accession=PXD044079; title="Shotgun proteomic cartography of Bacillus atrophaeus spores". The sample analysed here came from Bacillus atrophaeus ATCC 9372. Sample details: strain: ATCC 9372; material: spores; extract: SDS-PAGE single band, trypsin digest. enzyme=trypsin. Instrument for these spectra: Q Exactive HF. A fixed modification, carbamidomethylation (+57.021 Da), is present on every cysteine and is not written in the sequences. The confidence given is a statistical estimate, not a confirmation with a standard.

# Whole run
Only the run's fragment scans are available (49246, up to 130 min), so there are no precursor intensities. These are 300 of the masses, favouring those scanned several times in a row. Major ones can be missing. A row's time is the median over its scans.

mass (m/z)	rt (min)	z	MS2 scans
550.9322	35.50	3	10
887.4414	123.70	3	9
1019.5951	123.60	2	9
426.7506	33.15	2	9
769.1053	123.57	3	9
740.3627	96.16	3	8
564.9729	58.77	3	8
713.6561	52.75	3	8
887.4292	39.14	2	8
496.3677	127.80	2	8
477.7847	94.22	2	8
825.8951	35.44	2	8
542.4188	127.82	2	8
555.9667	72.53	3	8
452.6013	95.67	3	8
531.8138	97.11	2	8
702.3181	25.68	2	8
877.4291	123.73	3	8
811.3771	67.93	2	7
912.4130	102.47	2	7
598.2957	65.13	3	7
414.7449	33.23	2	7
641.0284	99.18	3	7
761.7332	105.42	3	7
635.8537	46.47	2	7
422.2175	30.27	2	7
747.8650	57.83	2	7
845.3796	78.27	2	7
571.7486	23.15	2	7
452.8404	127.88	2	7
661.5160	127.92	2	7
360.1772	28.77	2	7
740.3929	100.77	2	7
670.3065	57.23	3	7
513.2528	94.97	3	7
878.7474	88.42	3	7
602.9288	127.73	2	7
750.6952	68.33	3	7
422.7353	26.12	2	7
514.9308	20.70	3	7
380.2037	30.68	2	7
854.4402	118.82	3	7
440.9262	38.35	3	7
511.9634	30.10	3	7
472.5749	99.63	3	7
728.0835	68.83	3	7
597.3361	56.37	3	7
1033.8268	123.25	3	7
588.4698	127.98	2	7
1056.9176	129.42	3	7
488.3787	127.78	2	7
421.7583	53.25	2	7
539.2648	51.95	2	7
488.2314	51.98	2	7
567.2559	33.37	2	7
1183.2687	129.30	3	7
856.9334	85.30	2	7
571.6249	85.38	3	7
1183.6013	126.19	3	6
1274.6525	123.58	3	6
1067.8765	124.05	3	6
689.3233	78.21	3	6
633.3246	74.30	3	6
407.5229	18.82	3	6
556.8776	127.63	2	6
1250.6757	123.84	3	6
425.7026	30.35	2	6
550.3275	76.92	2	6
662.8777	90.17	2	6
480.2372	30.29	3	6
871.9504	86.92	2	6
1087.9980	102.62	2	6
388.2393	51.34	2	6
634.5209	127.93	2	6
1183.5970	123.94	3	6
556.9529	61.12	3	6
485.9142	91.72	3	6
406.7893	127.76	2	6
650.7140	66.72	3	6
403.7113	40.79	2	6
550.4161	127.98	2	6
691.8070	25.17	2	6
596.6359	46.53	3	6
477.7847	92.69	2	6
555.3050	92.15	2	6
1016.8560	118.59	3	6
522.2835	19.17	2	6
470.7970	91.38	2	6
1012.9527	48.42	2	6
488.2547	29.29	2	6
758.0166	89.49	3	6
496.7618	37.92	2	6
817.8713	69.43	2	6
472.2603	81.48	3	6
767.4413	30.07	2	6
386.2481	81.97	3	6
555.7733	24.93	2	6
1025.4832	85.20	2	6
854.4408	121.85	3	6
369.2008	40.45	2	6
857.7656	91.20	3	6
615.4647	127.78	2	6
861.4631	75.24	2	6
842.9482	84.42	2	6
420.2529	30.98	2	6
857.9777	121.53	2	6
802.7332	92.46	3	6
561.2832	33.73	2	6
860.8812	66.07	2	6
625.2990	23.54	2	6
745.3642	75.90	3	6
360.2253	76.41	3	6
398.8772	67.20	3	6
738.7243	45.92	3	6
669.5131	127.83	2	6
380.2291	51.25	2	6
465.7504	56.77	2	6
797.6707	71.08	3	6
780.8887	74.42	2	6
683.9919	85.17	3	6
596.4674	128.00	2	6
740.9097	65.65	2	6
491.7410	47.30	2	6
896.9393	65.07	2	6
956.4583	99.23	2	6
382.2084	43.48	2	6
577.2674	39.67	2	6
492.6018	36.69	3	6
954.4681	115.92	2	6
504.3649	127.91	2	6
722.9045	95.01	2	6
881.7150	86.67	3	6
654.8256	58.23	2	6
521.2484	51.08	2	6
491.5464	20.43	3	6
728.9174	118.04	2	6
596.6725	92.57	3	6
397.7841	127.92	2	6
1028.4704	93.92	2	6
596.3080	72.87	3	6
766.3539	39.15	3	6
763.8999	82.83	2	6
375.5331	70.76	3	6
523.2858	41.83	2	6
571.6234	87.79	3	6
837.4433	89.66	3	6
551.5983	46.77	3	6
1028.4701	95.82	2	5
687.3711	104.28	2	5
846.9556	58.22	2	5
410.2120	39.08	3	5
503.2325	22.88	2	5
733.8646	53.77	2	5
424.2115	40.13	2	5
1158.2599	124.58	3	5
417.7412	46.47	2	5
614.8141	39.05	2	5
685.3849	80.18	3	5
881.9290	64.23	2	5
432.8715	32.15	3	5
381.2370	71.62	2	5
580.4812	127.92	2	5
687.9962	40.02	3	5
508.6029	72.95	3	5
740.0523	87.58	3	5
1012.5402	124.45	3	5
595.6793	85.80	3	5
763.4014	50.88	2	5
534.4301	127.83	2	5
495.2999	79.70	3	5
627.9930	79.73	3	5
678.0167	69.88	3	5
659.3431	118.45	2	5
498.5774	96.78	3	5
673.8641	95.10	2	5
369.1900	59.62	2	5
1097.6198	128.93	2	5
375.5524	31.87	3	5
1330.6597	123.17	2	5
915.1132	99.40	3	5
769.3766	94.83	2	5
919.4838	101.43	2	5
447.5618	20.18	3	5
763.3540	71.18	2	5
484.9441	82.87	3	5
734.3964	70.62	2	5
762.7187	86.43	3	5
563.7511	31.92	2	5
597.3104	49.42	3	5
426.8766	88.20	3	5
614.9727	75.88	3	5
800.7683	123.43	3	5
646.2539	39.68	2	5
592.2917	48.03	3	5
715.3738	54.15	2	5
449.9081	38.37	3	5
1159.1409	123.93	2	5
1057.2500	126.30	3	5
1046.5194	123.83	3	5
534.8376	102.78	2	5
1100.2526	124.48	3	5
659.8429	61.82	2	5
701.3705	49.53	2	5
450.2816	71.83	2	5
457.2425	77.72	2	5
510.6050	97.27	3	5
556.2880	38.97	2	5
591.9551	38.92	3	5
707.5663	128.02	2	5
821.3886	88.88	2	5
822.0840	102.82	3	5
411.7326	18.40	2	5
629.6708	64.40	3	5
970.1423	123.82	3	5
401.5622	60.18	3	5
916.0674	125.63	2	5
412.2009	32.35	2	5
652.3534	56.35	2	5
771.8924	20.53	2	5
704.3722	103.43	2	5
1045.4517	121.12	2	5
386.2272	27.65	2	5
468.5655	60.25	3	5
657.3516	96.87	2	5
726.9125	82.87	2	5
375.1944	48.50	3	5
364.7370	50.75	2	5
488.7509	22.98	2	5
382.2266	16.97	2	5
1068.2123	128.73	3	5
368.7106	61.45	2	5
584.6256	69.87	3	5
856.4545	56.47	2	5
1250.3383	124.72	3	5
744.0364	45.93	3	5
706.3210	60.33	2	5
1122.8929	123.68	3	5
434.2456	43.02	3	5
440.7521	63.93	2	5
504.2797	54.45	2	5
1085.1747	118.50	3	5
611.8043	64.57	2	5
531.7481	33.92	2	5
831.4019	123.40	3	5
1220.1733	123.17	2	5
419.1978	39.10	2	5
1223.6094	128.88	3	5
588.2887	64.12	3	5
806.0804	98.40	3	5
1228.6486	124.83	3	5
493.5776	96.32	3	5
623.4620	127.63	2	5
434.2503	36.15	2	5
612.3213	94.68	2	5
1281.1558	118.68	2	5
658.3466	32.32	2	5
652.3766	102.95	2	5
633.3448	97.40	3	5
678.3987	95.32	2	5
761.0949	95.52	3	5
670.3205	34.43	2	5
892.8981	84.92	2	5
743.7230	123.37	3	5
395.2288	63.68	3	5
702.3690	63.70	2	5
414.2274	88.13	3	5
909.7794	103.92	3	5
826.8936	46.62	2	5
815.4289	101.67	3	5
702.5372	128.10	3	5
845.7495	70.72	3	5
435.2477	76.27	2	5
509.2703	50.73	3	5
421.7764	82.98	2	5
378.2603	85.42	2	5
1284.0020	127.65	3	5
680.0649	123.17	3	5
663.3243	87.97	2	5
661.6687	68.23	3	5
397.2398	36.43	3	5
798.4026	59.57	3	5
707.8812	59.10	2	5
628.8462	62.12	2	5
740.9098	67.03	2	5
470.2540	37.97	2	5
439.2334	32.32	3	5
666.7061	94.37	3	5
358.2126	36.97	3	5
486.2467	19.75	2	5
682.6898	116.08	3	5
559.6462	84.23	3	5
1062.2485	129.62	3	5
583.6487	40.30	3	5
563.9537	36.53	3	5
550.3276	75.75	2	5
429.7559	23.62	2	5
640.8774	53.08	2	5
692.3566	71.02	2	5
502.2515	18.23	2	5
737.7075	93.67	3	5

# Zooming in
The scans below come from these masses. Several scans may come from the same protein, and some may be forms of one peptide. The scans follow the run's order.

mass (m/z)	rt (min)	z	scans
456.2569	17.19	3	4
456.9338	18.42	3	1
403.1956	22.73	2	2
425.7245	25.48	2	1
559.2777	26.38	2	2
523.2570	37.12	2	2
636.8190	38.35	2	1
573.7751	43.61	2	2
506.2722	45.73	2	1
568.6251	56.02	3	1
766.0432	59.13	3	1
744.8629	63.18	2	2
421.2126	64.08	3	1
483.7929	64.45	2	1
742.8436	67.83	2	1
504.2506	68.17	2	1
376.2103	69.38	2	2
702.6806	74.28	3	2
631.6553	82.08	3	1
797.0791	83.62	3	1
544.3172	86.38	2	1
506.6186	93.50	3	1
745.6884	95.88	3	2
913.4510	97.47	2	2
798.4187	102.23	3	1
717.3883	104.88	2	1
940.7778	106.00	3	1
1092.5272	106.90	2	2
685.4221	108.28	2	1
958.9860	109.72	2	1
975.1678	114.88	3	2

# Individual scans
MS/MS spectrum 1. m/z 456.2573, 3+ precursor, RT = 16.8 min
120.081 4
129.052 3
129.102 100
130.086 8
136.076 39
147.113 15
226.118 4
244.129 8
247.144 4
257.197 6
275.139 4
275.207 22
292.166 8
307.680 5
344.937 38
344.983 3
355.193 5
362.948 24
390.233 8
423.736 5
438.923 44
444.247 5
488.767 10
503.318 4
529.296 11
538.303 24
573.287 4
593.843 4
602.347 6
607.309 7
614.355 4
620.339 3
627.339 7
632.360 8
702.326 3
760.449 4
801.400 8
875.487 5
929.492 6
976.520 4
Sequence: not identified

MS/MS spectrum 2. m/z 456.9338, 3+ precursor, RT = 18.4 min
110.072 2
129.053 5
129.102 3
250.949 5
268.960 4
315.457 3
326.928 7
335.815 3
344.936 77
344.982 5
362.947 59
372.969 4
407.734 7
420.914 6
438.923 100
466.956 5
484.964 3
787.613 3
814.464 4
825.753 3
Sequence: no reliable match

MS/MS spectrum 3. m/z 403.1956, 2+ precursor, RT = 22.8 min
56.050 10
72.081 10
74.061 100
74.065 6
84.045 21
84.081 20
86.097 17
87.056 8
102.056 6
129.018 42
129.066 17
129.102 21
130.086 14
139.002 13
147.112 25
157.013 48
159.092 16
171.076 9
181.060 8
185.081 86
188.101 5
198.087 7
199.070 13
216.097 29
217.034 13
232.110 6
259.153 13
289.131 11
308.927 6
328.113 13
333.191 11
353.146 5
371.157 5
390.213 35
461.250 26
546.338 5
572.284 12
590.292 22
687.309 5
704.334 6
Sequence: TNEAGWK (secure)
Source protein: Carboxylesterase (BATR1942_06670, A0ABN3ZDQ0)
Peak annotations:
56.050 10 <?>
72.081 10 <?>
74.061 100 <a1>
74.065 6 <?>
84.045 21 <immonium E-H2O>
84.081 20 <immonium K-NH3>
86.097 17 <?>
87.056 8 <immonium N>
102.056 6 <immonium E>
129.018 42 <?>
129.066 17 <internal-AG>
129.102 21 <y1-H2O>
130.086 14 <y1-NH3>
139.002 13 <?>
147.112 25 <y1>
157.013 48 <?>
159.092 16 <immonium W>
171.076 9 <?>
181.060 8 <?>
185.081 86 <?>
188.101 5 <a2>
198.087 7 <b2-H2O>
199.070 13 <b2-NH3>
216.097 29 <b2>
217.034 13 <?>
232.110 6 <?>
259.153 13 <?>
289.131 11 <?>
308.927 6 <?>
328.113 13 <b3-NH3>
333.191 11 <y2>
353.146 5 <?>
371.157 5 <?>
390.213 35 <y3>
461.250 26 <y4>
546.338 5 <?>
572.284 12 <y5-H2O>
590.292 22 <y5>
687.309 5 <y6-NH3>
704.334 6 <y6>

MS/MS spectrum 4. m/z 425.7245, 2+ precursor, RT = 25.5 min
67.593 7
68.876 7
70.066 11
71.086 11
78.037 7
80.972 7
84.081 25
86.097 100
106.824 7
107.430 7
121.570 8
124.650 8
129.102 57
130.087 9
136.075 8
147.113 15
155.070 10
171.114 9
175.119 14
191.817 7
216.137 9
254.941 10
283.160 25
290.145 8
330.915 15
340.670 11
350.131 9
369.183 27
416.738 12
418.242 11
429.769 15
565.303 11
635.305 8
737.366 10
Sequence: LGDFKDR (secure)
Source protein: Ferredoxin--NADP reductase (BATR1942_20295, A0ABN3ZGN2)
Peak annotations:
67.593 7 <?>
68.876 7 <?>
70.066 11 <?>
71.086 11 <?>
78.037 7 <?>
80.972 7 <?>
84.081 25 <immonium K-NH3>
86.097 100 <immonium L/I>
106.824 7 <?>
107.430 7 <?>
121.570 8 <?>
124.650 8 <?>
129.102 57 <?>
130.087 9 <?>
136.075 8 <?>
147.113 15 <?>
155.070 10 <?>
171.114 9 <b2>
175.119 14 <y1>
191.817 7 <?>
216.137 9 <?>
254.941 10 <?>
283.160 25 <y4++>
290.145 8 <y2>
330.915 15 <?>
340.670 11 <y5++>
350.131 9 <?>
369.183 27 <y6++>
416.738 12 <?>
418.242 11 <y3>
429.769 15 <?>
565.303 11 <y4>
635.305 8 <?>
737.366 10 <y6>

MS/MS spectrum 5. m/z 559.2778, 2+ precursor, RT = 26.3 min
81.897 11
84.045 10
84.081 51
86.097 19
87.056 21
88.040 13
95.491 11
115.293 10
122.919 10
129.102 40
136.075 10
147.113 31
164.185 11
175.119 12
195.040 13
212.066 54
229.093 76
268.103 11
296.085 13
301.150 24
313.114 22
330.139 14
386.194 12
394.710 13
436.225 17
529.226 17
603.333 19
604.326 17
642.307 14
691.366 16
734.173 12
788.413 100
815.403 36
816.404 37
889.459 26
Sequence: NNTPSTNEIK (secure)
Source protein: Carboxylesterase (BATR1942_06670, A0ABN3ZDQ0)
Peak annotations:
81.897 11 <?>
84.045 10 <immonium E-H2O>
84.081 51 <immonium K-NH3>
86.097 19 <immonium L/I>
87.056 21 <a1>
88.040 13 <?>
95.491 11 <?>
115.293 10 <?>
122.919 10 <?>
129.102 40 <y1-H2O>
136.075 10 <?>
147.113 31 <y1>
164.185 11 <?>
175.119 12 <?>
195.040 13 <?>
212.066 54 <b2-NH3>
229.093 76 <b2>
268.103 11 <?>
296.085 13 <?>
301.150 24 <?>
313.114 22 <b3-NH3>
330.139 14 <b3>
386.194 12 <y7-NH3++>
394.710 13 <y7++>
436.225 17 <y8-H2O++>
529.226 17 <internal-PSTNE>
603.333 19 <?>
604.326 17 <y5>
642.307 14 <internal-PSTNEI>
691.366 16 <y6>
734.173 12 <?>
788.413 100 <y7>
815.403 36 <?>
816.404 37 <?>
889.459 26 <y8>

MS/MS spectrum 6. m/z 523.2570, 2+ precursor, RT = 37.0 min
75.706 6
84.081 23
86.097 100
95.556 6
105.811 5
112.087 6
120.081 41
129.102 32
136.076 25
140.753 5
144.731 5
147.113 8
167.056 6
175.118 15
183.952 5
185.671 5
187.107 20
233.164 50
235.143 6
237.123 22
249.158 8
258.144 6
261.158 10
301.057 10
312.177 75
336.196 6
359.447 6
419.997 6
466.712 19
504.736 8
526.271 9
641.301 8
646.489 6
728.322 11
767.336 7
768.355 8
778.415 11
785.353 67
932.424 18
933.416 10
Sequence: IFGSDVDHR (secure)
Source protein: Methylase with RNA interaction domain (BATR1942_08940, A0ABM5LXW3)
Peak annotations:
75.706 6 <?>
84.081 23 <?>
86.097 100 <immonium L/I>
95.556 6 <?>
105.811 5 <?>
112.087 6 <immonium R-NH3>
120.081 41 <immonium F>
129.102 32 <?>
136.076 25 <?>
140.753 5 <?>
144.731 5 <?>
147.113 8 <?>
167.056 6 <?>
175.118 15 <y1>
183.952 5 <?>
185.671 5 <?>
187.107 20 <?>
233.164 50 <a2>
235.143 6 <?>
237.123 22 <?>
249.158 8 <?>
258.144 6 <?>
261.158 10 <b2>
301.057 10 <?>
312.177 75 <y2>
336.196 6 <?>
359.447 6 <?>
419.997 6 <?>
466.712 19 <y8++>
504.736 8 <?>
526.271 9 <y4>
641.301 8 <y5>
646.489 6 <?>
728.322 11 <y6>
767.336 7 <y7-H2O>
768.355 8 <?>
778.415 11 <?>
785.353 67 <y7>
932.424 18 <y8>
933.416 10 <?>

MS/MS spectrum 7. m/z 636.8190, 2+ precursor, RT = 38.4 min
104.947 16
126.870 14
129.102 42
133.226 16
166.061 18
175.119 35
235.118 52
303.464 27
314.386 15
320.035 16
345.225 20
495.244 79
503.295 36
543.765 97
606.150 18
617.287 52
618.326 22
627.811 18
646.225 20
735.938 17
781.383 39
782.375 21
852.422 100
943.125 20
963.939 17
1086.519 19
Sequence: VSPHAYDGALSR (secure)
Source protein: Enolase superfamily enzyme (BATR1942_03120, A0ABM5LUH9)
Peak annotations:
104.947 16 <?>
126.870 14 <?>
129.102 42 <?>
133.226 16 <?>
166.061 18 <?>
175.119 35 <y1>
235.118 52 <internal-PH>
303.464 27 <?>
314.386 15 <?>
320.035 16 <?>
345.225 20 <?>
495.244 79 <y9++>
503.295 36 <y5>
543.765 97 <y10++>
606.150 18 <?>
617.287 52 <?>
618.326 22 <y6>
627.811 18 <parent-H2O++>
646.225 20 <?>
735.938 17 <?>
781.383 39 <y7>
782.375 21 <?>
852.422 100 <y8>
943.125 20 <?>
963.939 17 <?>
1086.519 19 <y10>

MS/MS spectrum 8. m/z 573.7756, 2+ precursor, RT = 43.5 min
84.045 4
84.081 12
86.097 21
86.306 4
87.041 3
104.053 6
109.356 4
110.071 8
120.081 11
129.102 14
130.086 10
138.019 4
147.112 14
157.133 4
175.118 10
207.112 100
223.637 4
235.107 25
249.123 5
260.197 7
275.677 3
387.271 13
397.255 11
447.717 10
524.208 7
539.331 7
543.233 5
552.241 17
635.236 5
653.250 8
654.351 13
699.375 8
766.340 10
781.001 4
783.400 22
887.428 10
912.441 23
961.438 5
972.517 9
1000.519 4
Sequence: SFEEDAAHIK (secure)
Source protein: Enolase superfamily enzyme (BATR1942_03120, A0ABM5LUH9)
Peak annotations:
84.045 4 <immonium E-H2O>
84.081 12 <immonium K-NH3>
86.097 21 <immonium L/I>
86.306 4 <?>
87.041 3 <?>
104.053 6 <?>
109.356 4 <?>
110.071 8 <immonium H>
120.081 11 <immonium F>
129.102 14 <y1-H2O>
130.086 10 <y1-NH3>
138.019 4 <?>
147.112 14 <y1>
157.133 4 <?>
175.118 10 <?>
207.112 100 <a2>
223.637 4 <?>
235.107 25 <b2>
249.123 5 <?>
260.197 7 <y2>
275.677 3 <?>
387.271 13 <?>
397.255 11 <y3>
447.717 10 <y8-H2O++>
524.208 7 <?>
539.331 7 <y5>
543.233 5 <?>
552.241 17 <?>
635.236 5 <?>
653.250 8 <?>
654.351 13 <y6>
699.375 8 <?>
766.340 10 <?>
781.001 4 <?>
783.400 22 <y7>
887.428 10 <?>
912.441 23 <y8>
961.438 5 <?>
972.517 9 <?>
1000.519 4 <?>

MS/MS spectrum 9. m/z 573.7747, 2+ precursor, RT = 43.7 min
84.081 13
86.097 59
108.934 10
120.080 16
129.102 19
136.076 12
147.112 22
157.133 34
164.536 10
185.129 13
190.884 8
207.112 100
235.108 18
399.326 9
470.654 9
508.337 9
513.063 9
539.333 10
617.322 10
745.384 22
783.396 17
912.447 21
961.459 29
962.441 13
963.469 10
The same precursor as scan 8 and at about the same time. Recurring here: scan 8's b2, y1, y5, y7 and y8.
Sequence: SFEEDAAHIK (probable)
Source protein: Enolase superfamily enzyme (BATR1942_03120, A0ABM5LUH9)
Peak annotations:
84.081 13 <immonium K-NH3>
86.097 59 <immonium L/I>
108.934 10 <?>
120.080 16 <immonium F>
129.102 19 <y1-H2O>
136.076 12 <?>
147.112 22 <y1>
157.133 34 <?>
164.536 10 <?>
185.129 13 <?>
190.884 8 <?>
207.112 100 <a2>
235.108 18 <b2>
399.326 9 <?>
470.654 9 <?>
508.337 9 <?>
513.063 9 <?>
539.333 10 <y5>
617.322 10 <?>
745.384 22 <?>
783.396 17 <y7>
912.447 21 <y8>
961.459 29 <?>
962.441 13 <?>
963.469 10 <?>

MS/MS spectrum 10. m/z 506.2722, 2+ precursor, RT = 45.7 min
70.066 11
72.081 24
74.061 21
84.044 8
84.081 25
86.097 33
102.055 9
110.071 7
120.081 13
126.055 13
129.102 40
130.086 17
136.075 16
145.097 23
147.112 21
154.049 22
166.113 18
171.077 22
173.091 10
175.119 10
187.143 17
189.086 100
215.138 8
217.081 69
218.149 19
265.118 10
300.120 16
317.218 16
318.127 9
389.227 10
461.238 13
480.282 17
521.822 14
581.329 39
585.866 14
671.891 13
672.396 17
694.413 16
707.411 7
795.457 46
Sequence: SETLTYVAK (secure)
Source protein: Carboxylesterase (BATR1942_06670, A0ABN3ZDQ0)
Peak annotations:
70.066 11 <?>
72.081 24 <immonium V>
74.061 21 <immonium T>
84.044 8 <immonium E-H2O>
84.081 25 <immonium K-NH3>
86.097 33 <immonium L/I>
102.055 9 <immonium E>
110.071 7 <?>
120.081 13 <?>
126.055 13 <?>
129.102 40 <y1-H2O>
130.086 17 <y1-NH3>
136.075 16 <immonium Y>
145.097 23 <?>
147.112 21 <y1>
154.049 22 <?>
166.113 18 <?>
171.077 22 <?>
173.091 10 <?>
175.119 10 <?>
187.143 17 <internal-TL-CO>
189.086 100 <a2>
215.138 8 <internal-TL>
217.081 69 <b2>
218.149 19 <y2>
265.118 10 <internal-TY>
300.120 16 <b3-H2O>
317.218 16 <y3>
318.127 9 <b3>
389.227 10 <y7-H2O++>
461.238 13 <?>
480.282 17 <y4>
521.822 14 <?>
581.329 39 <y5>
585.866 14 <?>
671.891 13 <?>
672.396 17 <?>
694.413 16 <y6>
707.411 7 <?>
795.457 46 <y7>

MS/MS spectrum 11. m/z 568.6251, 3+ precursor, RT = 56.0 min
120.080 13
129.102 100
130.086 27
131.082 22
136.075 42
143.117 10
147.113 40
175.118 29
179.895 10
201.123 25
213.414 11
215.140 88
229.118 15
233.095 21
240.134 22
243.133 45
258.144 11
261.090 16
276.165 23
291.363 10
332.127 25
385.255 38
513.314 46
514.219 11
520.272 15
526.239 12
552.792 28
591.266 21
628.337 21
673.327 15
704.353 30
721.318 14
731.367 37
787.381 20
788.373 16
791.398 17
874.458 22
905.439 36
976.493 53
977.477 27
Sequence: LEVEEKANYDQPLR (secure)
Source protein: Methylase with RNA interaction domain (BATR1942_08940, A0ABM5LXW3)
Peak annotations:
120.080 13 <?>
129.102 100 <?>
130.086 27 <?>
131.082 22 <?>
136.075 42 <immonium Y>
143.117 10 <?>
147.113 40 <?>
175.118 29 <y1>
179.895 10 <?>
201.123 25 <internal-EV-CO>
213.414 11 <?>
215.140 88 <a2>
229.118 15 <internal-EV>
233.095 21 <?>
240.134 22 <internal-EK-H2O>
243.133 45 <b2>
258.144 11 <internal-EK>
261.090 16 <?>
276.165 23 <?>
291.363 10 <?>
332.127 25 <?>
385.255 38 <y3>
513.314 46 <y4>
514.219 11 <?>
520.272 15 <?>
526.239 12 <?>
552.792 28 <y9++>
591.266 21 <?>
628.337 21 <y5>
673.327 15 <y11-NH3++>
704.353 30 <?>
721.318 14 <?>
731.367 37 <y12++>
787.381 20 <y13-NH3++>
788.373 16 <?>
791.398 17 <y6>
874.458 22 <?>
905.439 36 <y7>
976.493 53 <?>
977.477 27 <?>

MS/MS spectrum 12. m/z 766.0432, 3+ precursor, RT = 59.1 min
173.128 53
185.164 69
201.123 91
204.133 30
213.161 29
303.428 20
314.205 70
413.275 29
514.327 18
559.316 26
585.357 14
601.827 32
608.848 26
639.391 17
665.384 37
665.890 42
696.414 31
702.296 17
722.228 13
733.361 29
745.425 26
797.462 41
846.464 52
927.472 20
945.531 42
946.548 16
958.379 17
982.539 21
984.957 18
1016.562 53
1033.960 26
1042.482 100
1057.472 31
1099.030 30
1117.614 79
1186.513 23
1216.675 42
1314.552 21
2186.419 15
Sequence: VLDDDDREVEQGQTGHLLTR (secure)
Source protein: 2,3-dihydroxybenzoate-AMP ligase (BATR1942_13810, A0ABN3ZDB6)
Peak annotations:
173.128 53 <?>
185.164 69 <a2>
201.123 91 <?>
204.133 30 <?>
213.161 29 <b2>
303.428 20 <?>
314.205 70 <?>
413.275 29 <?>
514.327 18 <?>
559.316 26 <?>
585.357 14 <?>
601.827 32 <?>
608.848 26 <?>
639.391 17 <y5>
665.384 37 <?>
665.890 42 <?>
696.414 31 <y6>
702.296 17 <?>
722.228 13 <?>
733.361 29 <?>
745.425 26 <?>
797.462 41 <y7>
846.464 52 <?>
927.472 20 <y16++>
945.531 42 <?>
946.548 16 <?>
958.379 17 <?>
982.539 21 <y9>
984.957 18 <y17++>
1016.562 53 <?>
1033.960 26 <y18-NH3++>
1042.482 100 <y18++>
1057.472 31 <b9>
1099.030 30 <y19++>
1117.614 79 <?>
1186.513 23 <b10>
1216.675 42 <?>
1314.552 21 <?>
2186.419 15 <?>
Likely interfering peptide: TVIVTAVTGKNELGK [z=2] - 201.123 -> b2; 204.133 -> y2; 314.205 -> b3; 413.275 -> b4; 585.357 -> b6; 846.464 -> y8; 945.531 -> y9; 1117.614 -> y11

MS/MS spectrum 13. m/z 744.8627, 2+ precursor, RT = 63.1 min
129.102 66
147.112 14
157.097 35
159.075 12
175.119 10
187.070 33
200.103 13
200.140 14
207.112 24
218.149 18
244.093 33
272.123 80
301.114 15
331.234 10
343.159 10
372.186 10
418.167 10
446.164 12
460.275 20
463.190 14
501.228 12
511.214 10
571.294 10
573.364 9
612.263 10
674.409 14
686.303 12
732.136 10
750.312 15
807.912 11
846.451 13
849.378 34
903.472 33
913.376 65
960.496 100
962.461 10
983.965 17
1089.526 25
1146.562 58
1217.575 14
Sequence: GVDAGEGGGDTIELAK (secure)
Source protein: Hydroxyethylthiazole kinase (thiM, A0ABM5M2T7)
Peak annotations:
129.102 66 <a2>
147.112 14 <y1>
157.097 35 <b2>
159.075 12 <internal-DA-CO>
175.119 10 <?>
187.070 33 <internal-DA>
200.103 13 <?>
200.140 14 <y2-H2O>
207.112 24 <?>
218.149 18 <y2>
244.093 33 <internal-DAG>
272.123 80 <b3>
301.114 15 <internal-GEGG>
331.234 10 <y3>
343.159 10 <b4>
372.186 10 <?>
418.167 10 <?>
446.164 12 <?>
460.275 20 <y4>
463.190 14 <?>
501.228 12 <?>
511.214 10 <b6-H2O>
571.294 10 <?>
573.364 9 <y5>
612.263 10 <?>
674.409 14 <y6>
686.303 12 <?>
732.136 10 <?>
750.312 15 <?>
807.912 11 <?>
846.451 13 <y8>
849.378 34 <?>
903.472 33 <y9>
913.376 65 <?>
960.496 100 <y10>
962.461 10 <?>
983.965 17 <?>
1089.526 25 <y11>
1146.562 58 <y12>
1217.575 14 <?>

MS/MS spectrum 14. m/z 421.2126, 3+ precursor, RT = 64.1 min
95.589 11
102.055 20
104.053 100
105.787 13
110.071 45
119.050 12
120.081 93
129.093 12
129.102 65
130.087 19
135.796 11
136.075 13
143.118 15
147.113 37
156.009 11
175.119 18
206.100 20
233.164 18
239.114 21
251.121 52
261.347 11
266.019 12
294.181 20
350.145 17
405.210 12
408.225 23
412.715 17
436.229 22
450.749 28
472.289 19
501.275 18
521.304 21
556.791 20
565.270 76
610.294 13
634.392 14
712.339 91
Sequence: METHEILNFK (secure)
Source protein: Spore coat protein (BATR1942_01975, A0ABN3Z9P2)
Peak annotations:
95.589 11 <?>
102.055 20 <immonium E>
104.053 100 <immonium M>
105.787 13 <?>
110.071 45 <immonium H>
119.050 12 <?>
120.081 93 <immonium F>
129.093 12 <?>
129.102 65 <y1-H2O>
130.087 19 <y1-NH3>
135.796 11 <?>
136.075 13 <?>
143.118 15 <?>
147.113 37 <y1>
156.009 11 <?>
175.119 18 <?>
206.100 20 <?>
233.164 18 <?>
239.114 21 <internal-TH>
251.121 52 <?>
261.347 11 <?>
266.019 12 <?>
294.181 20 <y2>
350.145 17 <?>
405.210 12 <?>
408.225 23 <y3>
412.715 17 <?>
436.229 22 <?>
450.749 28 <y7++>
472.289 19 <?>
501.275 18 <y8++>
521.304 21 <y4>
556.791 20 <y9-H2O++>
565.270 76 <?>
610.294 13 <?>
634.392 14 <y5>
712.339 91 <?>

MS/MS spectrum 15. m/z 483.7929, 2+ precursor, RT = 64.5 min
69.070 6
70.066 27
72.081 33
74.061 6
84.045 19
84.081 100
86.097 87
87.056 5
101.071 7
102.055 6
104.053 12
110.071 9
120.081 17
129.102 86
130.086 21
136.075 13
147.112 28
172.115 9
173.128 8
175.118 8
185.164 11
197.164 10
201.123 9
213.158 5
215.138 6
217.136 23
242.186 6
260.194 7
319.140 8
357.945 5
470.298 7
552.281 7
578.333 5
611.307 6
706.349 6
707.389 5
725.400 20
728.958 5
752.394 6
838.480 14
Sequence: KLFNGFIK (secure)
Source protein: Methylase with RNA interaction domain (BATR1942_08940, A0ABM5LXW3)
Peak annotations:
69.070 6 <?>
70.066 27 <?>
72.081 33 <?>
74.061 6 <?>
84.045 19 <?>
84.081 100 <immonium K-NH3>
86.097 87 <immonium L/I>
87.056 5 <immonium N>
101.071 7 <?>
102.055 6 <?>
104.053 12 <?>
110.071 9 <?>
120.081 17 <immonium F>
129.102 86 <y1-H2O>
130.086 21 <y1-NH3>
136.075 13 <?>
147.112 28 <y1>
172.115 9 <?>
173.128 8 <?>
175.118 8 <?>
185.164 11 <?>
197.164 10 <?>
201.123 9 <?>
213.158 5 <?>
215.138 6 <?>
217.136 23 <?>
242.186 6 <b2>
260.194 7 <y2>
319.140 8 <internal-FNG>
357.945 5 <?>
470.298 7 <?>
552.281 7 <?>
578.333 5 <y5>
611.307 6 <?>
706.349 6 <?>
707.389 5 <b6>
725.400 20 <y6>
728.958 5 <?>
752.394 6 <?>
838.480 14 <y7>

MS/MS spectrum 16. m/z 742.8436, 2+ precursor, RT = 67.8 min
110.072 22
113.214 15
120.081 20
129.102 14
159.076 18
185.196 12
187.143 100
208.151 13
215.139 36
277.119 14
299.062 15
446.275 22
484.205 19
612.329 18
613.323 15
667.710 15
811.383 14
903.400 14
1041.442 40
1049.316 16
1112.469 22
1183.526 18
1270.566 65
Sequence: TISAADDSYDALSR (probable)
Source protein: Membrane bound transcriptional regulator (BATR1942_15655, A0ABM5M1N7)
Peak annotations:
110.072 22 <?>
113.214 15 <?>
120.081 20 <?>
129.102 14 <?>
159.076 18 <internal-SA>
185.196 12 <?>
187.143 100 <a2>
208.151 13 <?>
215.139 36 <b2>
277.119 14 <?>
299.062 15 <?>
446.275 22 <y4>
484.205 19 <?>
612.329 18 <?>
613.323 15 <?>
667.710 15 <?>
811.383 14 <y7>
903.400 14 <?>
1041.442 40 <y9>
1049.316 16 <?>
1112.469 22 <y10>
1183.526 18 <y11>
1270.566 65 <y12>

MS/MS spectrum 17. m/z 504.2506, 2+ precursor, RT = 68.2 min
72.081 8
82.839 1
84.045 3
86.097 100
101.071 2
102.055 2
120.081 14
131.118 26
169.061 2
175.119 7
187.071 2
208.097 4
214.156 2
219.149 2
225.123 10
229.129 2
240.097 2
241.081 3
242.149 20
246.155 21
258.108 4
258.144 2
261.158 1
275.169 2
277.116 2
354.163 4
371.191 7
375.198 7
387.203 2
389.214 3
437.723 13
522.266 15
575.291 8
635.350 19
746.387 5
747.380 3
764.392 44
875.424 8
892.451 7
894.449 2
Sequence: EGFVWNQK (probable)
Source protein: Carboxylesterase (BATR1942_06670, A0ABN3ZDQ0)
Peak annotations:
72.081 8 <immonium V>
82.839 1 <?>
84.045 3 <immonium E-H2O>
86.097 100 <?>
101.071 2 <immonium Q>
102.055 2 <a1>
120.081 14 <immonium F>
131.118 26 <?>
169.061 2 <b2-H2O>
175.119 7 <?>
187.071 2 <b2>
208.097 4 <?>
214.156 2 <?>
219.149 2 <?>
225.123 10 <?>
229.129 2 <?>
240.097 2 <?>
241.081 3 <?>
242.149 20 <?>
246.155 21 <?>
258.108 4 <?>
258.144 2 <y2-NH3>
261.158 1 <?>
275.169 2 <y2>
277.116 2 <?>
354.163 4 <?>
371.191 7 <?>
375.198 7 <?>
387.203 2 <?>
389.214 3 <y3>
437.723 13 <?>
522.266 15 <?>
575.291 8 <y4>
635.350 19 <?>
746.387 5 <?>
747.380 3 <?>
764.392 44 <?>
875.424 8 <?>
892.451 7 <?>
894.449 2 <?>
Likely interfering peptide: IQELFEAR [z=2] - 175.119 -> y1; 242.149 -> b2; 246.155 -> y2; 371.191 -> b3; 375.198 -> y3; 522.266 -> y4; 635.350 -> y5; 764.392 -> y6; 892.451 -> y7

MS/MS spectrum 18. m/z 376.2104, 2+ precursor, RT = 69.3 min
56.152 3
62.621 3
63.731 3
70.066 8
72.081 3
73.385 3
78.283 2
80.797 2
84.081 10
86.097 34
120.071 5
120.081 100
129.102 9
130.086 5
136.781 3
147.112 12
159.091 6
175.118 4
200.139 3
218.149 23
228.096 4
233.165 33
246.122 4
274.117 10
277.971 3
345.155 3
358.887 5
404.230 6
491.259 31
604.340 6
Sequence: no peptide assigned

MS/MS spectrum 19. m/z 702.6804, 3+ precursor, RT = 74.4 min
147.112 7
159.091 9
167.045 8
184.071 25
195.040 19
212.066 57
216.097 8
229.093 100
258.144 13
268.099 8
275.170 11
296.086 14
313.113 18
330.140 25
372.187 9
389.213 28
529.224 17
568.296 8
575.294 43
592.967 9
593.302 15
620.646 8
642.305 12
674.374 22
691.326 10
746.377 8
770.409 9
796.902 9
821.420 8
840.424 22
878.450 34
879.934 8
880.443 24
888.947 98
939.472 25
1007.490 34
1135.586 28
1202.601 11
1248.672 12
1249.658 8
Compared with scan 5, this peptide measures about 988.48 Da heavier. The peaks in common include scan 5's b2, b3 and y1. Shifted by that mass, divided by the ion's charge: that scan's y7++ to 888.947 (y15++ here).
Sequence: NNTPSTNEIKEGFVWNQK (secure)
Source protein: Carboxylesterase (BATR1942_06670, A0ABN3ZDQ0)
Peak annotations:
147.112 7 <y1>
159.091 9 <immonium W>
167.045 8 <?>
184.071 25 <?>
195.040 19 <?>
212.066 57 <b2-NH3>
216.097 8 <internal-NT>
229.093 100 <b2>
258.144 13 <y2-NH3>
268.099 8 <?>
275.170 11 <y2>
296.086 14 <?>
313.113 18 <b3-NH3>
330.140 25 <b3>
372.187 9 <y3-NH3>
389.213 28 <y3>
529.224 17 <internal-PSTNE>
568.296 8 <y9++>
575.294 43 <y4>
592.967 9 <y15+++>
593.302 15 <y15+++ iso1>
620.646 8 <?>
642.305 12 <internal-PSTNEI>
674.374 22 <?>
691.326 10 <?>
746.377 8 <y12++>
770.409 9 <?>
796.902 9 <y13++>
821.420 8 <?>
840.424 22 <y14++>
878.450 34 <y7>
879.934 8 <y15-H2O++>
880.443 24 <?>
888.947 98 <y15++>
939.472 25 <y16++>
1007.490 34 <y8>
1135.586 28 <y9>
1202.601 11 <?>
1248.672 12 <y10>
1249.658 8 <?>

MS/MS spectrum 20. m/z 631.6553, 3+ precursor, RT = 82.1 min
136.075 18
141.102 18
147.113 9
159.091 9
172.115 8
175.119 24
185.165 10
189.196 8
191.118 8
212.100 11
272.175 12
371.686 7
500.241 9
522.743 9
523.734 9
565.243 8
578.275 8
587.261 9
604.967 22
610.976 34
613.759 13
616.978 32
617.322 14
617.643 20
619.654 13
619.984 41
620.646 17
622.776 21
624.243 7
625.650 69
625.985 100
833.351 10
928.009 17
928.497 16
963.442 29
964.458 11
Sequence: not identified

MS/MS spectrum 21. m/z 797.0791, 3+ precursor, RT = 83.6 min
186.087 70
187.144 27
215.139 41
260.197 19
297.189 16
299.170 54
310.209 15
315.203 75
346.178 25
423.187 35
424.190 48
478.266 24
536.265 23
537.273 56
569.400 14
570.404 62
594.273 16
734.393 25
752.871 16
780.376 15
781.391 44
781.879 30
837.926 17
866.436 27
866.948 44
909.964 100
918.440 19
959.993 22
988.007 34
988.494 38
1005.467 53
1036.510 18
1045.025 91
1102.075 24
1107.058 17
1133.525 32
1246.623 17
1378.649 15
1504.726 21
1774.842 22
Sequence: unknown

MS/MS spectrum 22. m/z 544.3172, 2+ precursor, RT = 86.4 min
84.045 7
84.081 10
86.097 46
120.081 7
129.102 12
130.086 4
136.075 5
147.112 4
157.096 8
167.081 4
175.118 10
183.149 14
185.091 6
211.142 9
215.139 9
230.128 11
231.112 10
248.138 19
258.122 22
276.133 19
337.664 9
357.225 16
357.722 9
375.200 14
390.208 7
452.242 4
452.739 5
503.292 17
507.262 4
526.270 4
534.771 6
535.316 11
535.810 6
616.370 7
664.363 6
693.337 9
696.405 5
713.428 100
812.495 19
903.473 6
Sequence: QFVPLLSQR (secure)
Source protein: Enolase superfamily enzyme (BATR1942_03120, A0ABM5LUH9)
Peak annotations:
84.045 7 <immonium Q-NH3>
84.081 10 <?>
86.097 46 <immonium L/I>
120.081 7 <immonium F>
129.102 12 <?>
130.086 4 <?>
136.075 5 <?>
147.112 4 <?>
157.096 8 <?>
167.081 4 <?>
175.118 10 <y1>
183.149 14 <internal-PL-CO>
185.091 6 <?>
211.142 9 <internal-PL>
215.139 9 <?>
230.128 11 <?>
231.112 10 <?>
248.138 19 <a2>
258.122 22 <b2-H2O>
276.133 19 <b2>
337.664 9 <?>
357.225 16 <?>
357.722 9 <?>
375.200 14 <b3>
390.208 7 <y3>
452.242 4 <?>
452.739 5 <?>
503.292 17 <y4>
507.262 4 <?>
526.270 4 <?>
534.771 6 <?>
535.316 11 <?>
535.810 6 <?>
616.370 7 <y5>
664.363 6 <?>
693.337 9 <?>
696.405 5 <y6-NH3>
713.428 100 <y6>
812.495 19 <y7>
903.473 6 <?>

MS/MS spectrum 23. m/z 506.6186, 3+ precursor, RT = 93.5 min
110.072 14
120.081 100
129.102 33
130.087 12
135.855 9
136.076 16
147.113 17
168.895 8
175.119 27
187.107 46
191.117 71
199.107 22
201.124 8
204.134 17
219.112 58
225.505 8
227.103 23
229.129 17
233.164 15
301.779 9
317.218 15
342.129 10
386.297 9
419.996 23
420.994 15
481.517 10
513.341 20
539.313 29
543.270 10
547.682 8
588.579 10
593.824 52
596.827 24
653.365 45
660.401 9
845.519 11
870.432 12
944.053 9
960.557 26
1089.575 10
Sequence: AFIPEN(deam)GKFPVIGK (secure)
Source protein: Methylase with RNA interaction domain (BATR1942_08940, A0ABM5LXW3)
Peak annotations:
110.072 14 <?>
120.081 100 <immonium F>
129.102 33 <y1-H2O>
130.087 12 <y1-NH3>
135.855 9 <?>
136.076 16 <?>
147.113 17 <y1>
168.895 8 <?>
175.119 27 <?>
187.107 46 <y2-NH3>
191.117 71 <a2>
199.107 22 <internal-PE-CO>
201.124 8 <?>
204.134 17 <y2>
219.112 58 <b2>
225.505 8 <?>
227.103 23 <internal-PE>
229.129 17 <?>
233.164 15 <?>
301.779 9 <?>
317.218 15 <y3>
342.129 10 <internal-PEN(deam)>
386.297 9 <?>
419.996 23 <?>
420.994 15 <?>
481.517 10 <?>
513.341 20 <y5>
539.313 29 <?>
543.270 10 <b10-NH3++>
547.682 8 <?>
588.579 10 <?>
593.824 52 <y11++>
596.827 24 <?>
653.365 45 <?>
660.401 9 <y6>
845.519 11 <y8>
870.432 12 <?>
944.053 9 <?>
960.557 26 <y9>
1089.575 10 <y10>

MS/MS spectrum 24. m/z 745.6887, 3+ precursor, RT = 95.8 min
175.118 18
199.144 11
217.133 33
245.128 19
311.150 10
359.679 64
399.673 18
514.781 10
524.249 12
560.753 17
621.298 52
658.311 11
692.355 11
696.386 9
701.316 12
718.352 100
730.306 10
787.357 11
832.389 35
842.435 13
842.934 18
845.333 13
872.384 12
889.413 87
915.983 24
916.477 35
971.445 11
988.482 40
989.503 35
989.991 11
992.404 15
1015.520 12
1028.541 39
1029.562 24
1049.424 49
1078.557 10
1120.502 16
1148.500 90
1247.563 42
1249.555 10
Sequence: DFTTQHDFGVVVGNPPYGER (secure)
Source protein: Methylase with RNA interaction domain (BATR1942_08940, A0ABM5LXW3)
Peak annotations:
175.118 18 <y1>
199.144 11 <internal-VV>
217.133 33 <?>
245.128 19 <?>
311.150 10 <y5++>
359.679 64 <y6++>
399.673 18 <?>
514.781 10 <?>
524.249 12 <y4>
560.753 17 <?>
621.298 52 <y5>
658.311 11 <?>
692.355 11 <?>
696.386 9 <?>
701.316 12 <y6-NH3>
718.352 100 <y6>
730.306 10 <b6>
787.357 11 <?>
832.389 35 <y7>
842.435 13 <?>
842.934 18 <?>
845.333 13 <b7>
872.384 12 <y8-NH3>
889.413 87 <y8>
915.983 24 <?>
916.477 35 <?>
971.445 11 <y9-NH3>
988.482 40 <y9>
989.503 35 <?>
989.991 11 <?>
992.404 15 <b8>
1015.520 12 <?>
1028.541 39 <?>
1029.562 24 <?>
1049.424 49 <b9>
1078.557 10 <?>
1120.502 16 <a10>
1148.500 90 <b10>
1247.563 42 <b11>
1249.555 10 <?>

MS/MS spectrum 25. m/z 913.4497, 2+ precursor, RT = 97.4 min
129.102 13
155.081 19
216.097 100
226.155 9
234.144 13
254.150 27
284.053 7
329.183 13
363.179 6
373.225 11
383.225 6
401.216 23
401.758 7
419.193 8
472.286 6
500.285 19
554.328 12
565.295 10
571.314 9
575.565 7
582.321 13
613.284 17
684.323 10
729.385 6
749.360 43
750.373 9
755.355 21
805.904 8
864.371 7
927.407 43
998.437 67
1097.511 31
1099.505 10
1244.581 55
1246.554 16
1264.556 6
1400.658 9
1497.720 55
Sequence: TNLPGVFVAGDAASYESK (secure)
Source protein: Ferredoxin--NADP reductase (BATR1942_20295, A0ABN3ZGN2)
Peak annotations:
129.102 13 <y1-H2O>
155.081 19 <internal-PG>
216.097 100 <b2>
226.155 9 <?>
234.144 13 <y2>
254.150 27 <internal-PGV>
284.053 7 <?>
329.183 13 <b3>
363.179 6 <?>
373.225 11 <?>
383.225 6 <?>
401.216 23 <internal-PGVF>
401.758 7 <?>
419.193 8 <?>
472.286 6 <?>
500.285 19 <internal-PGVFV>
554.328 12 <a6>
565.295 10 <b6-NH3>
571.314 9 <?>
575.565 7 <?>
582.321 13 <b6>
613.284 17 <y5>
684.323 10 <y6>
729.385 6 <b7>
749.360 43 <y15++>
750.373 9 <?>
755.355 21 <y7>
805.904 8 <y16++>
864.371 7 <?>
927.407 43 <y9>
998.437 67 <y10>
1097.511 31 <y11>
1099.505 10 <?>
1244.581 55 <y12>
1246.554 16 <?>
1264.556 6 <?>
1400.658 9 <y14>
1497.720 55 <y15>

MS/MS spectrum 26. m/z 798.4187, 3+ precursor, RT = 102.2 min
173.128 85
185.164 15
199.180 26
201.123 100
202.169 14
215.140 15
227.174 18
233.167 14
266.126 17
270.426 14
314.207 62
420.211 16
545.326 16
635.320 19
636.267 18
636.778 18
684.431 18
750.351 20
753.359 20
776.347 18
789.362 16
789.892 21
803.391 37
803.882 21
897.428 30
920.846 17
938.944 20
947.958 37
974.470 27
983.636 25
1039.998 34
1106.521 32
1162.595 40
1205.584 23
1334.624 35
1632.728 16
Sequence: TVILATGMGTLEVNELDSKDASK picked at isotope +1 (probable)
Source protein: Ferredoxin--NADP reductase (BATR1942_20295, A0ABN3ZGN2)
Peak annotations:
173.128 85 <a2>
185.164 15 <?>
199.180 26 <internal-IL-CO>
201.123 100 <b2>
202.169 14 <?>
215.140 15 <?>
227.174 18 <internal-IL>
233.167 14 <?>
266.126 17 <?>
270.426 14 <?>
314.207 62 <b3>
420.211 16 <y4>
545.326 16 <?>
635.320 19 <y6>
636.267 18 <?>
636.778 18 <?>
684.431 18 <?>
750.351 20 <y7>
753.359 20 <?>
776.347 18 <?>
789.362 16 <?>
789.892 21 <?>
803.391 37 <y15++>
803.882 21 <?>
897.428 30 <y17++>
920.846 17 <?>
938.944 20 <y18-H2O++>
947.958 37 <y18++>
974.470 27 <y9-H2O>
983.636 25 <?>
1039.998 34 <y20++>
1106.521 32 <y10>
1162.595 40 <?>
1205.584 23 <y11>
1334.624 35 <y12>
1632.728 16 <?>

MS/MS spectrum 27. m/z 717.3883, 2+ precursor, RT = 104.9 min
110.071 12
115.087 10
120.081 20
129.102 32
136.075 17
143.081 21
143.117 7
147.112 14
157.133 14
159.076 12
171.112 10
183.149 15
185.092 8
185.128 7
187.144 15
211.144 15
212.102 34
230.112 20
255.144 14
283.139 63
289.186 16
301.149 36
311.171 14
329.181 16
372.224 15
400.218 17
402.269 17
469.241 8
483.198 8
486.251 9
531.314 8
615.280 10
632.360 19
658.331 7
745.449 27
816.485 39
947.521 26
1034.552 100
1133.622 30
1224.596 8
Sequence: AASAVSMALTEIAAK (secure)
Source protein: Enolase superfamily enzyme (BATR1942_03120, A0ABM5LUH9)
Peak annotations:
110.071 12 <?>
115.087 10 <a2>
120.081 20 <?>
129.102 32 <y1-H2O>
136.075 17 <?>
143.081 21 <b2>
143.117 7 <internal-AV-CO>
147.112 14 <y1>
157.133 14 <internal-AL-CO>
159.076 12 <internal-AS>
171.112 10 <internal-AV>
183.149 15 <?>
185.092 8 <?>
185.128 7 <internal-AL>
187.144 15 <?>
211.144 15 <?>
212.102 34 <b3-H2O>
230.112 20 <b3>
255.144 14 <?>
283.139 63 <b4-H2O>
289.186 16 <y3>
301.149 36 <b4>
311.171 14 <?>
329.181 16 <internal-ASAV>
372.224 15 <a5>
400.218 17 <b5>
402.269 17 <y4>
469.241 8 <b6-H2O>
483.198 8 <?>
486.251 9 <?>
531.314 8 <y5>
615.280 10 <?>
632.360 19 <y6>
658.331 7 <?>
745.449 27 <y7>
816.485 39 <y8>
947.521 26 <y9>
1034.552 100 <y10>
1133.622 30 <y11>
1224.596 8 <?>

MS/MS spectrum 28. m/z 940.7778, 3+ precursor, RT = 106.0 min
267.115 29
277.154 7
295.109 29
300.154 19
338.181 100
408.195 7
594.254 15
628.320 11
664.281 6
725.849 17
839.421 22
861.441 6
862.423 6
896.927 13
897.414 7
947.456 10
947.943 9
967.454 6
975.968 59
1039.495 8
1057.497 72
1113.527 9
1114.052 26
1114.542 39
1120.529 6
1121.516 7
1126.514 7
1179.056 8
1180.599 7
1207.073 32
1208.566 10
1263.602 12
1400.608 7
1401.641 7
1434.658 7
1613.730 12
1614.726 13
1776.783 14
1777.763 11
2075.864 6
Sequence: MYLGEIYGTDNIPAYAAPARAEDYR (probable)
Source protein: Carboxylesterase (BATR1942_06670, A0ABN3ZDQ0)
Peak annotations:
267.115 29 <a2>
277.154 7 <internal-YL>
295.109 29 <b2>
300.154 19 <internal-LGE>
338.181 100 <y2>
408.195 7 <b3>
594.254 15 <b5>
628.320 11 <?>
664.281 6 <?>
725.849 17 <y13++>
839.421 22 <y15++>
861.441 6 <?>
862.423 6 <y7-H2O>
896.927 13 <y16++>
897.414 7 <?>
947.456 10 <y17++>
947.943 9 <?>
967.454 6 <y18-NH3++>
975.968 59 <y18++>
1039.495 8 <?>
1057.497 72 <y19++>
1113.527 9 <?>
1114.052 26 <y20++>
1114.542 39 <?>
1120.529 6 <?>
1121.516 7 <?>
1126.514 7 <?>
1179.056 8 <?>
1180.599 7 <?>
1207.073 32 <y22++>
1208.566 10 <?>
1263.602 12 <y23++>
1400.608 7 <?>
1401.641 7 <?>
1434.658 7 <?>
1613.730 12 <?>
1614.726 13 <?>
1776.783 14 <?>
1777.763 11 <?>
2075.864 6 <?>

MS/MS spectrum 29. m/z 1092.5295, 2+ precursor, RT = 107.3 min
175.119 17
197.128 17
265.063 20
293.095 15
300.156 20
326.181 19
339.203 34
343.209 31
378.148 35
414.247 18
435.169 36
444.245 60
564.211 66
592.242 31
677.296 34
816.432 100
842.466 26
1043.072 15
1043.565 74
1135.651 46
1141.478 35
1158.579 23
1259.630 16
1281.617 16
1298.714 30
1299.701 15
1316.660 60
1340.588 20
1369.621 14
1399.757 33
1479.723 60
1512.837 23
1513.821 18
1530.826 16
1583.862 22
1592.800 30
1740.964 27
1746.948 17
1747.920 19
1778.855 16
Sequence: none found

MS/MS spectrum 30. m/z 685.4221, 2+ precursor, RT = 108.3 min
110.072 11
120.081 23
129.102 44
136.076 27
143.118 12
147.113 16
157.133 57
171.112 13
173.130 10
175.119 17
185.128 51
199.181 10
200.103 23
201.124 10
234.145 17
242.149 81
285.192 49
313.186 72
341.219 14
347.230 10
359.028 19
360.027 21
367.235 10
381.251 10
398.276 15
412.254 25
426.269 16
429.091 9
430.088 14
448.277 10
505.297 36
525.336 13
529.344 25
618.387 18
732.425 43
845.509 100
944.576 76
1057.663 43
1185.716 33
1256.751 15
Sequence: IAGALVLNIGTLSK (secure)
Source protein: Hydroxyethylthiazole kinase (thiM, A0ABM5M2T7)
Peak annotations:
110.072 11 <?>
120.081 23 <?>
129.102 44 <y1-H2O>
136.076 27 <?>
143.118 12 <internal-IG-CO>
147.113 16 <y1>
157.133 57 <a2>
171.112 13 <internal-IG>
173.130 10 <internal-LS-CO>
175.119 17 <?>
185.128 51 <b2>
199.181 10 <?>
200.103 23 <internal-AGA>
201.124 10 <internal-LS>
234.145 17 <y2>
242.149 81 <b3>
285.192 49 <a4>
313.186 72 <b4>
341.219 14 <internal-LNI>
347.230 10 <y3>
359.028 19 <?>
360.027 21 <?>
367.235 10 <?>
381.251 10 <?>
398.276 15 <a5>
412.254 25 <?>
426.269 16 <b5>
429.091 9 <?>
430.088 14 <?>
448.277 10 <y4>
505.297 36 <y5>
525.336 13 <b6>
529.344 25 <?>
618.387 18 <y6>
732.425 43 <y7>
845.509 100 <y8>
944.576 76 <y9>
1057.663 43 <y10>
1185.716 33 <y12>
1256.751 15 <y13>

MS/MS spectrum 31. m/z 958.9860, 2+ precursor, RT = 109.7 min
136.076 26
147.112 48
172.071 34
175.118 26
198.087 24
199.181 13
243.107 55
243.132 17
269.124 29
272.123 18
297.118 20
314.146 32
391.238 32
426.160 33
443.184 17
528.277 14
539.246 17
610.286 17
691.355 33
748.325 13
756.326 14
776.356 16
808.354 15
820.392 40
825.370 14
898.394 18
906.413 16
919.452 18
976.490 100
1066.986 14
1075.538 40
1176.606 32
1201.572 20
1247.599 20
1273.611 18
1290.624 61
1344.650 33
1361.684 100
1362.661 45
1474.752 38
Sequence: GNAAEIANTVGVENWMIK (probable)
Source protein: Hydroxyethylthiazole kinase (thiM, A0ABM5M2T7)
Peak annotations:
136.076 26 <?>
147.112 48 <y1>
172.071 34 <b2>
175.118 26 <?>
198.087 24 <?>
199.181 13 <?>
243.107 55 <b3>
243.132 17 <internal-EI>
269.124 29 <?>
272.123 18 <internal-AAE>
297.118 20 <b4-NH3>
314.146 32 <b4>
391.238 32 <y3>
426.160 33 <b5-NH3>
443.184 17 <b5>
528.277 14 <?>
539.246 17 <b6-NH3>
610.286 17 <b7-NH3>
691.355 33 <y5>
748.325 13 <?>
756.326 14 <?>
776.356 16 <?>
808.354 15 <?>
820.392 40 <y6>
825.370 14 <b9-NH3>
898.394 18 <?>
906.413 16 <?>
919.452 18 <?>
976.490 100 <y8>
1066.986 14 <?>
1075.538 40 <?>
1176.606 32 <y10>
1201.572 20 <?>
1247.599 20 <?>
1273.611 18 <y11-NH3>
1290.624 61 <?>
1344.650 33 <y12-NH3>
1361.684 100 <y12>
1362.661 45 <?>
1474.752 38 <y13>

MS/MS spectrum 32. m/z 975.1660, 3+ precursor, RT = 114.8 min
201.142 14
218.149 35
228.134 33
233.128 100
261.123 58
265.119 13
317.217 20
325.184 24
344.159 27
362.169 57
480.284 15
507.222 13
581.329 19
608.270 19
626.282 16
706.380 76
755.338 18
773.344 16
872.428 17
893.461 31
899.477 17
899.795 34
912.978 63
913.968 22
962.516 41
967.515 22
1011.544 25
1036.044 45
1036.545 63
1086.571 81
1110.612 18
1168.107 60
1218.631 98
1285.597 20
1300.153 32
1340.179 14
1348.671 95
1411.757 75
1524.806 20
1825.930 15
Relative to scan 10, this peptide measures about 1911.95 Da heavier. Shared peaks include scan 10's y2, y3, y4 and y5.
Sequence: NLPYTYTFVGQLDPFRSETLTYVAK (secure)
Source protein: Carboxylesterase (BATR1942_06670, A0ABN3ZDQ0)
Peak annotations:
201.142 14 <?>
218.149 35 <y2>
228.134 33 <b2>
233.128 100 <internal-PY-CO>
261.123 58 <internal-PY>
265.119 13 <internal-YT>
317.217 20 <y3>
325.184 24 <b3>
344.159 27 <internal-PYT-H2O>
362.169 57 <internal-PYT>
480.284 15 <y4>
507.222 13 <?>
581.329 19 <y5>
608.270 19 <?>
626.282 16 <internal-PYTYT>
706.380 76 <y12++>
755.338 18 <?>
773.344 16 <?>
872.428 17 <?>
893.461 31 <?>
899.477 17 <?>
899.795 34 <?>
912.978 63 <y16++>
913.968 22 <?>
962.516 41 <y17++>
967.515 22 <?>
1011.544 25 <y9>
1036.044 45 <y18++>
1036.545 63 <y18++ iso1>
1086.571 81 <y19++>
1110.612 18 <?>
1168.107 60 <y20++>
1218.631 98 <y21++>
1285.597 20 <?>
1300.153 32 <y22++>
1340.179 14 <y23-NH3++>
1348.671 95 <y23++>
1411.757 75 <y12>
1524.806 20 <?>
1825.930 15 <?>

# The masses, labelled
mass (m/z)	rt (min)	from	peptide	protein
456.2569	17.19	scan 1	unknown	-
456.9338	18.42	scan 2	unknown	-
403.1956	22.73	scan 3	TNEAGWK	Carboxylesterase (A0ABN3ZDQ0)
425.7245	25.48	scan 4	LGDFKDR	Ferredoxin--NADP reductase (A0ABN3ZGN2)
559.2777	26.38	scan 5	NNTPSTNEIK	Carboxylesterase (A0ABN3ZDQ0)
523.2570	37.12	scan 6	IFGSDVDHR	Methylase with RNA interaction domain (A0ABM5LXW3)
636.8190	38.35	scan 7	VSPHAYDGALSR	Enolase superfamily enzyme (A0ABM5LUH9)
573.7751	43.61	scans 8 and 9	SFEEDAAHIK	Enolase superfamily enzyme (A0ABM5LUH9)
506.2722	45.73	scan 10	SETLTYVAK	Carboxylesterase (A0ABN3ZDQ0)
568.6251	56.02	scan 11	LEVEEKANYDQPLR	Methylase with RNA interaction domain (A0ABM5LXW3)
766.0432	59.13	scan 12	VLDDDDREVEQGQTGHLLTR	2,3-dihydroxybenzoate-AMP ligase (A0ABN3ZDB6)
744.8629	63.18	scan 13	GVDAGEGGGDTIELAK	thiM
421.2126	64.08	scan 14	METHEILNFK	Spore coat protein (A0ABN3Z9P2)
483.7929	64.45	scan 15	KLFNGFIK	Methylase with RNA interaction domain (A0ABM5LXW3)
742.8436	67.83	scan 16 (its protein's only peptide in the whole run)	TISAADDSYDALSR	Membrane bound transcriptional regulator (A0ABM5M1N7) (rests on one peptide)
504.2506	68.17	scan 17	EGFVWNQK	Carboxylesterase (A0ABN3ZDQ0)
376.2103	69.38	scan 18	unknown	-
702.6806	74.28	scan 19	NNTPSTNEIKEGFVWNQK	Carboxylesterase (A0ABN3ZDQ0)
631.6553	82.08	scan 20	unknown	-
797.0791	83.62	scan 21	unknown	-
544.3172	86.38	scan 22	QFVPLLSQR	Enolase superfamily enzyme (A0ABM5LUH9)
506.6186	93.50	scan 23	AFIPEN(deam)GKFPVIGK	Methylase with RNA interaction domain (A0ABM5LXW3)
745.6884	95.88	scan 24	DFTTQHDFGVVVGNPPYGER	Methylase with RNA interaction domain (A0ABM5LXW3)
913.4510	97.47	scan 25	TNLPGVFVAGDAASYESK	Ferredoxin--NADP reductase (A0ABN3ZGN2)
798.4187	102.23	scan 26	TVILATGMGTLEVNELDSKDASK picked at isotope +1	Ferredoxin--NADP reductase (A0ABN3ZGN2)
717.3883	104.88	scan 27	AASAVSMALTEIAAK	Enolase superfamily enzyme (A0ABM5LUH9)
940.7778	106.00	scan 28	MYLGEIYGTDNIPAYAAPARAEDYR	Carboxylesterase (A0ABN3ZDQ0)
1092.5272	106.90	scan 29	unknown	-
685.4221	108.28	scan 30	IAGALVLNIGTLSK	thiM
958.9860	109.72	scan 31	GNAAEIANTVGVENWMIK	thiM
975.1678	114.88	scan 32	NLPYTYTFVGQLDPFRSETLTYVAK	Carboxylesterase (A0ABN3ZDQ0)

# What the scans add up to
- Scans 3, 5, 10, 17, 19, 28 and 32: 7 peptides of Carboxylesterase (BATR1942_06670, A0ABN3ZDQ0). These scans cover residues 191-265 of its 318 residues.
- Scans 4, 25 and 26: 3 peptides of Ferredoxin--NADP reductase (BATR1942_20295, A0ABN3ZGN2). These scans cover residues 115-137, 150-156 and 277-294 of its 336 residues.
- Scans 6, 11, 15, 23 and 24: 5 peptides of Methylase with RNA interaction domain (BATR1942_08940, A0ABM5LXW3). These scans cover residues 84-97, 242-264, 291-310 and 358-365 of its 385 residues.
- Scans 7, 8, 9, 22 and 27: 4 peptides of Enolase superfamily enzyme (BATR1942_03120, A0ABM5LUH9). These scans cover residues 89-103, 163-172, 247-255 and 287-298 of its 371 residues.
- Scans 13, 30 and 31: 3 peptides of Hydroxyethylthiazole kinase (thiM, A0ABM5M2T7). These scans cover residues 58-71 and 122-155 of its 271 residues.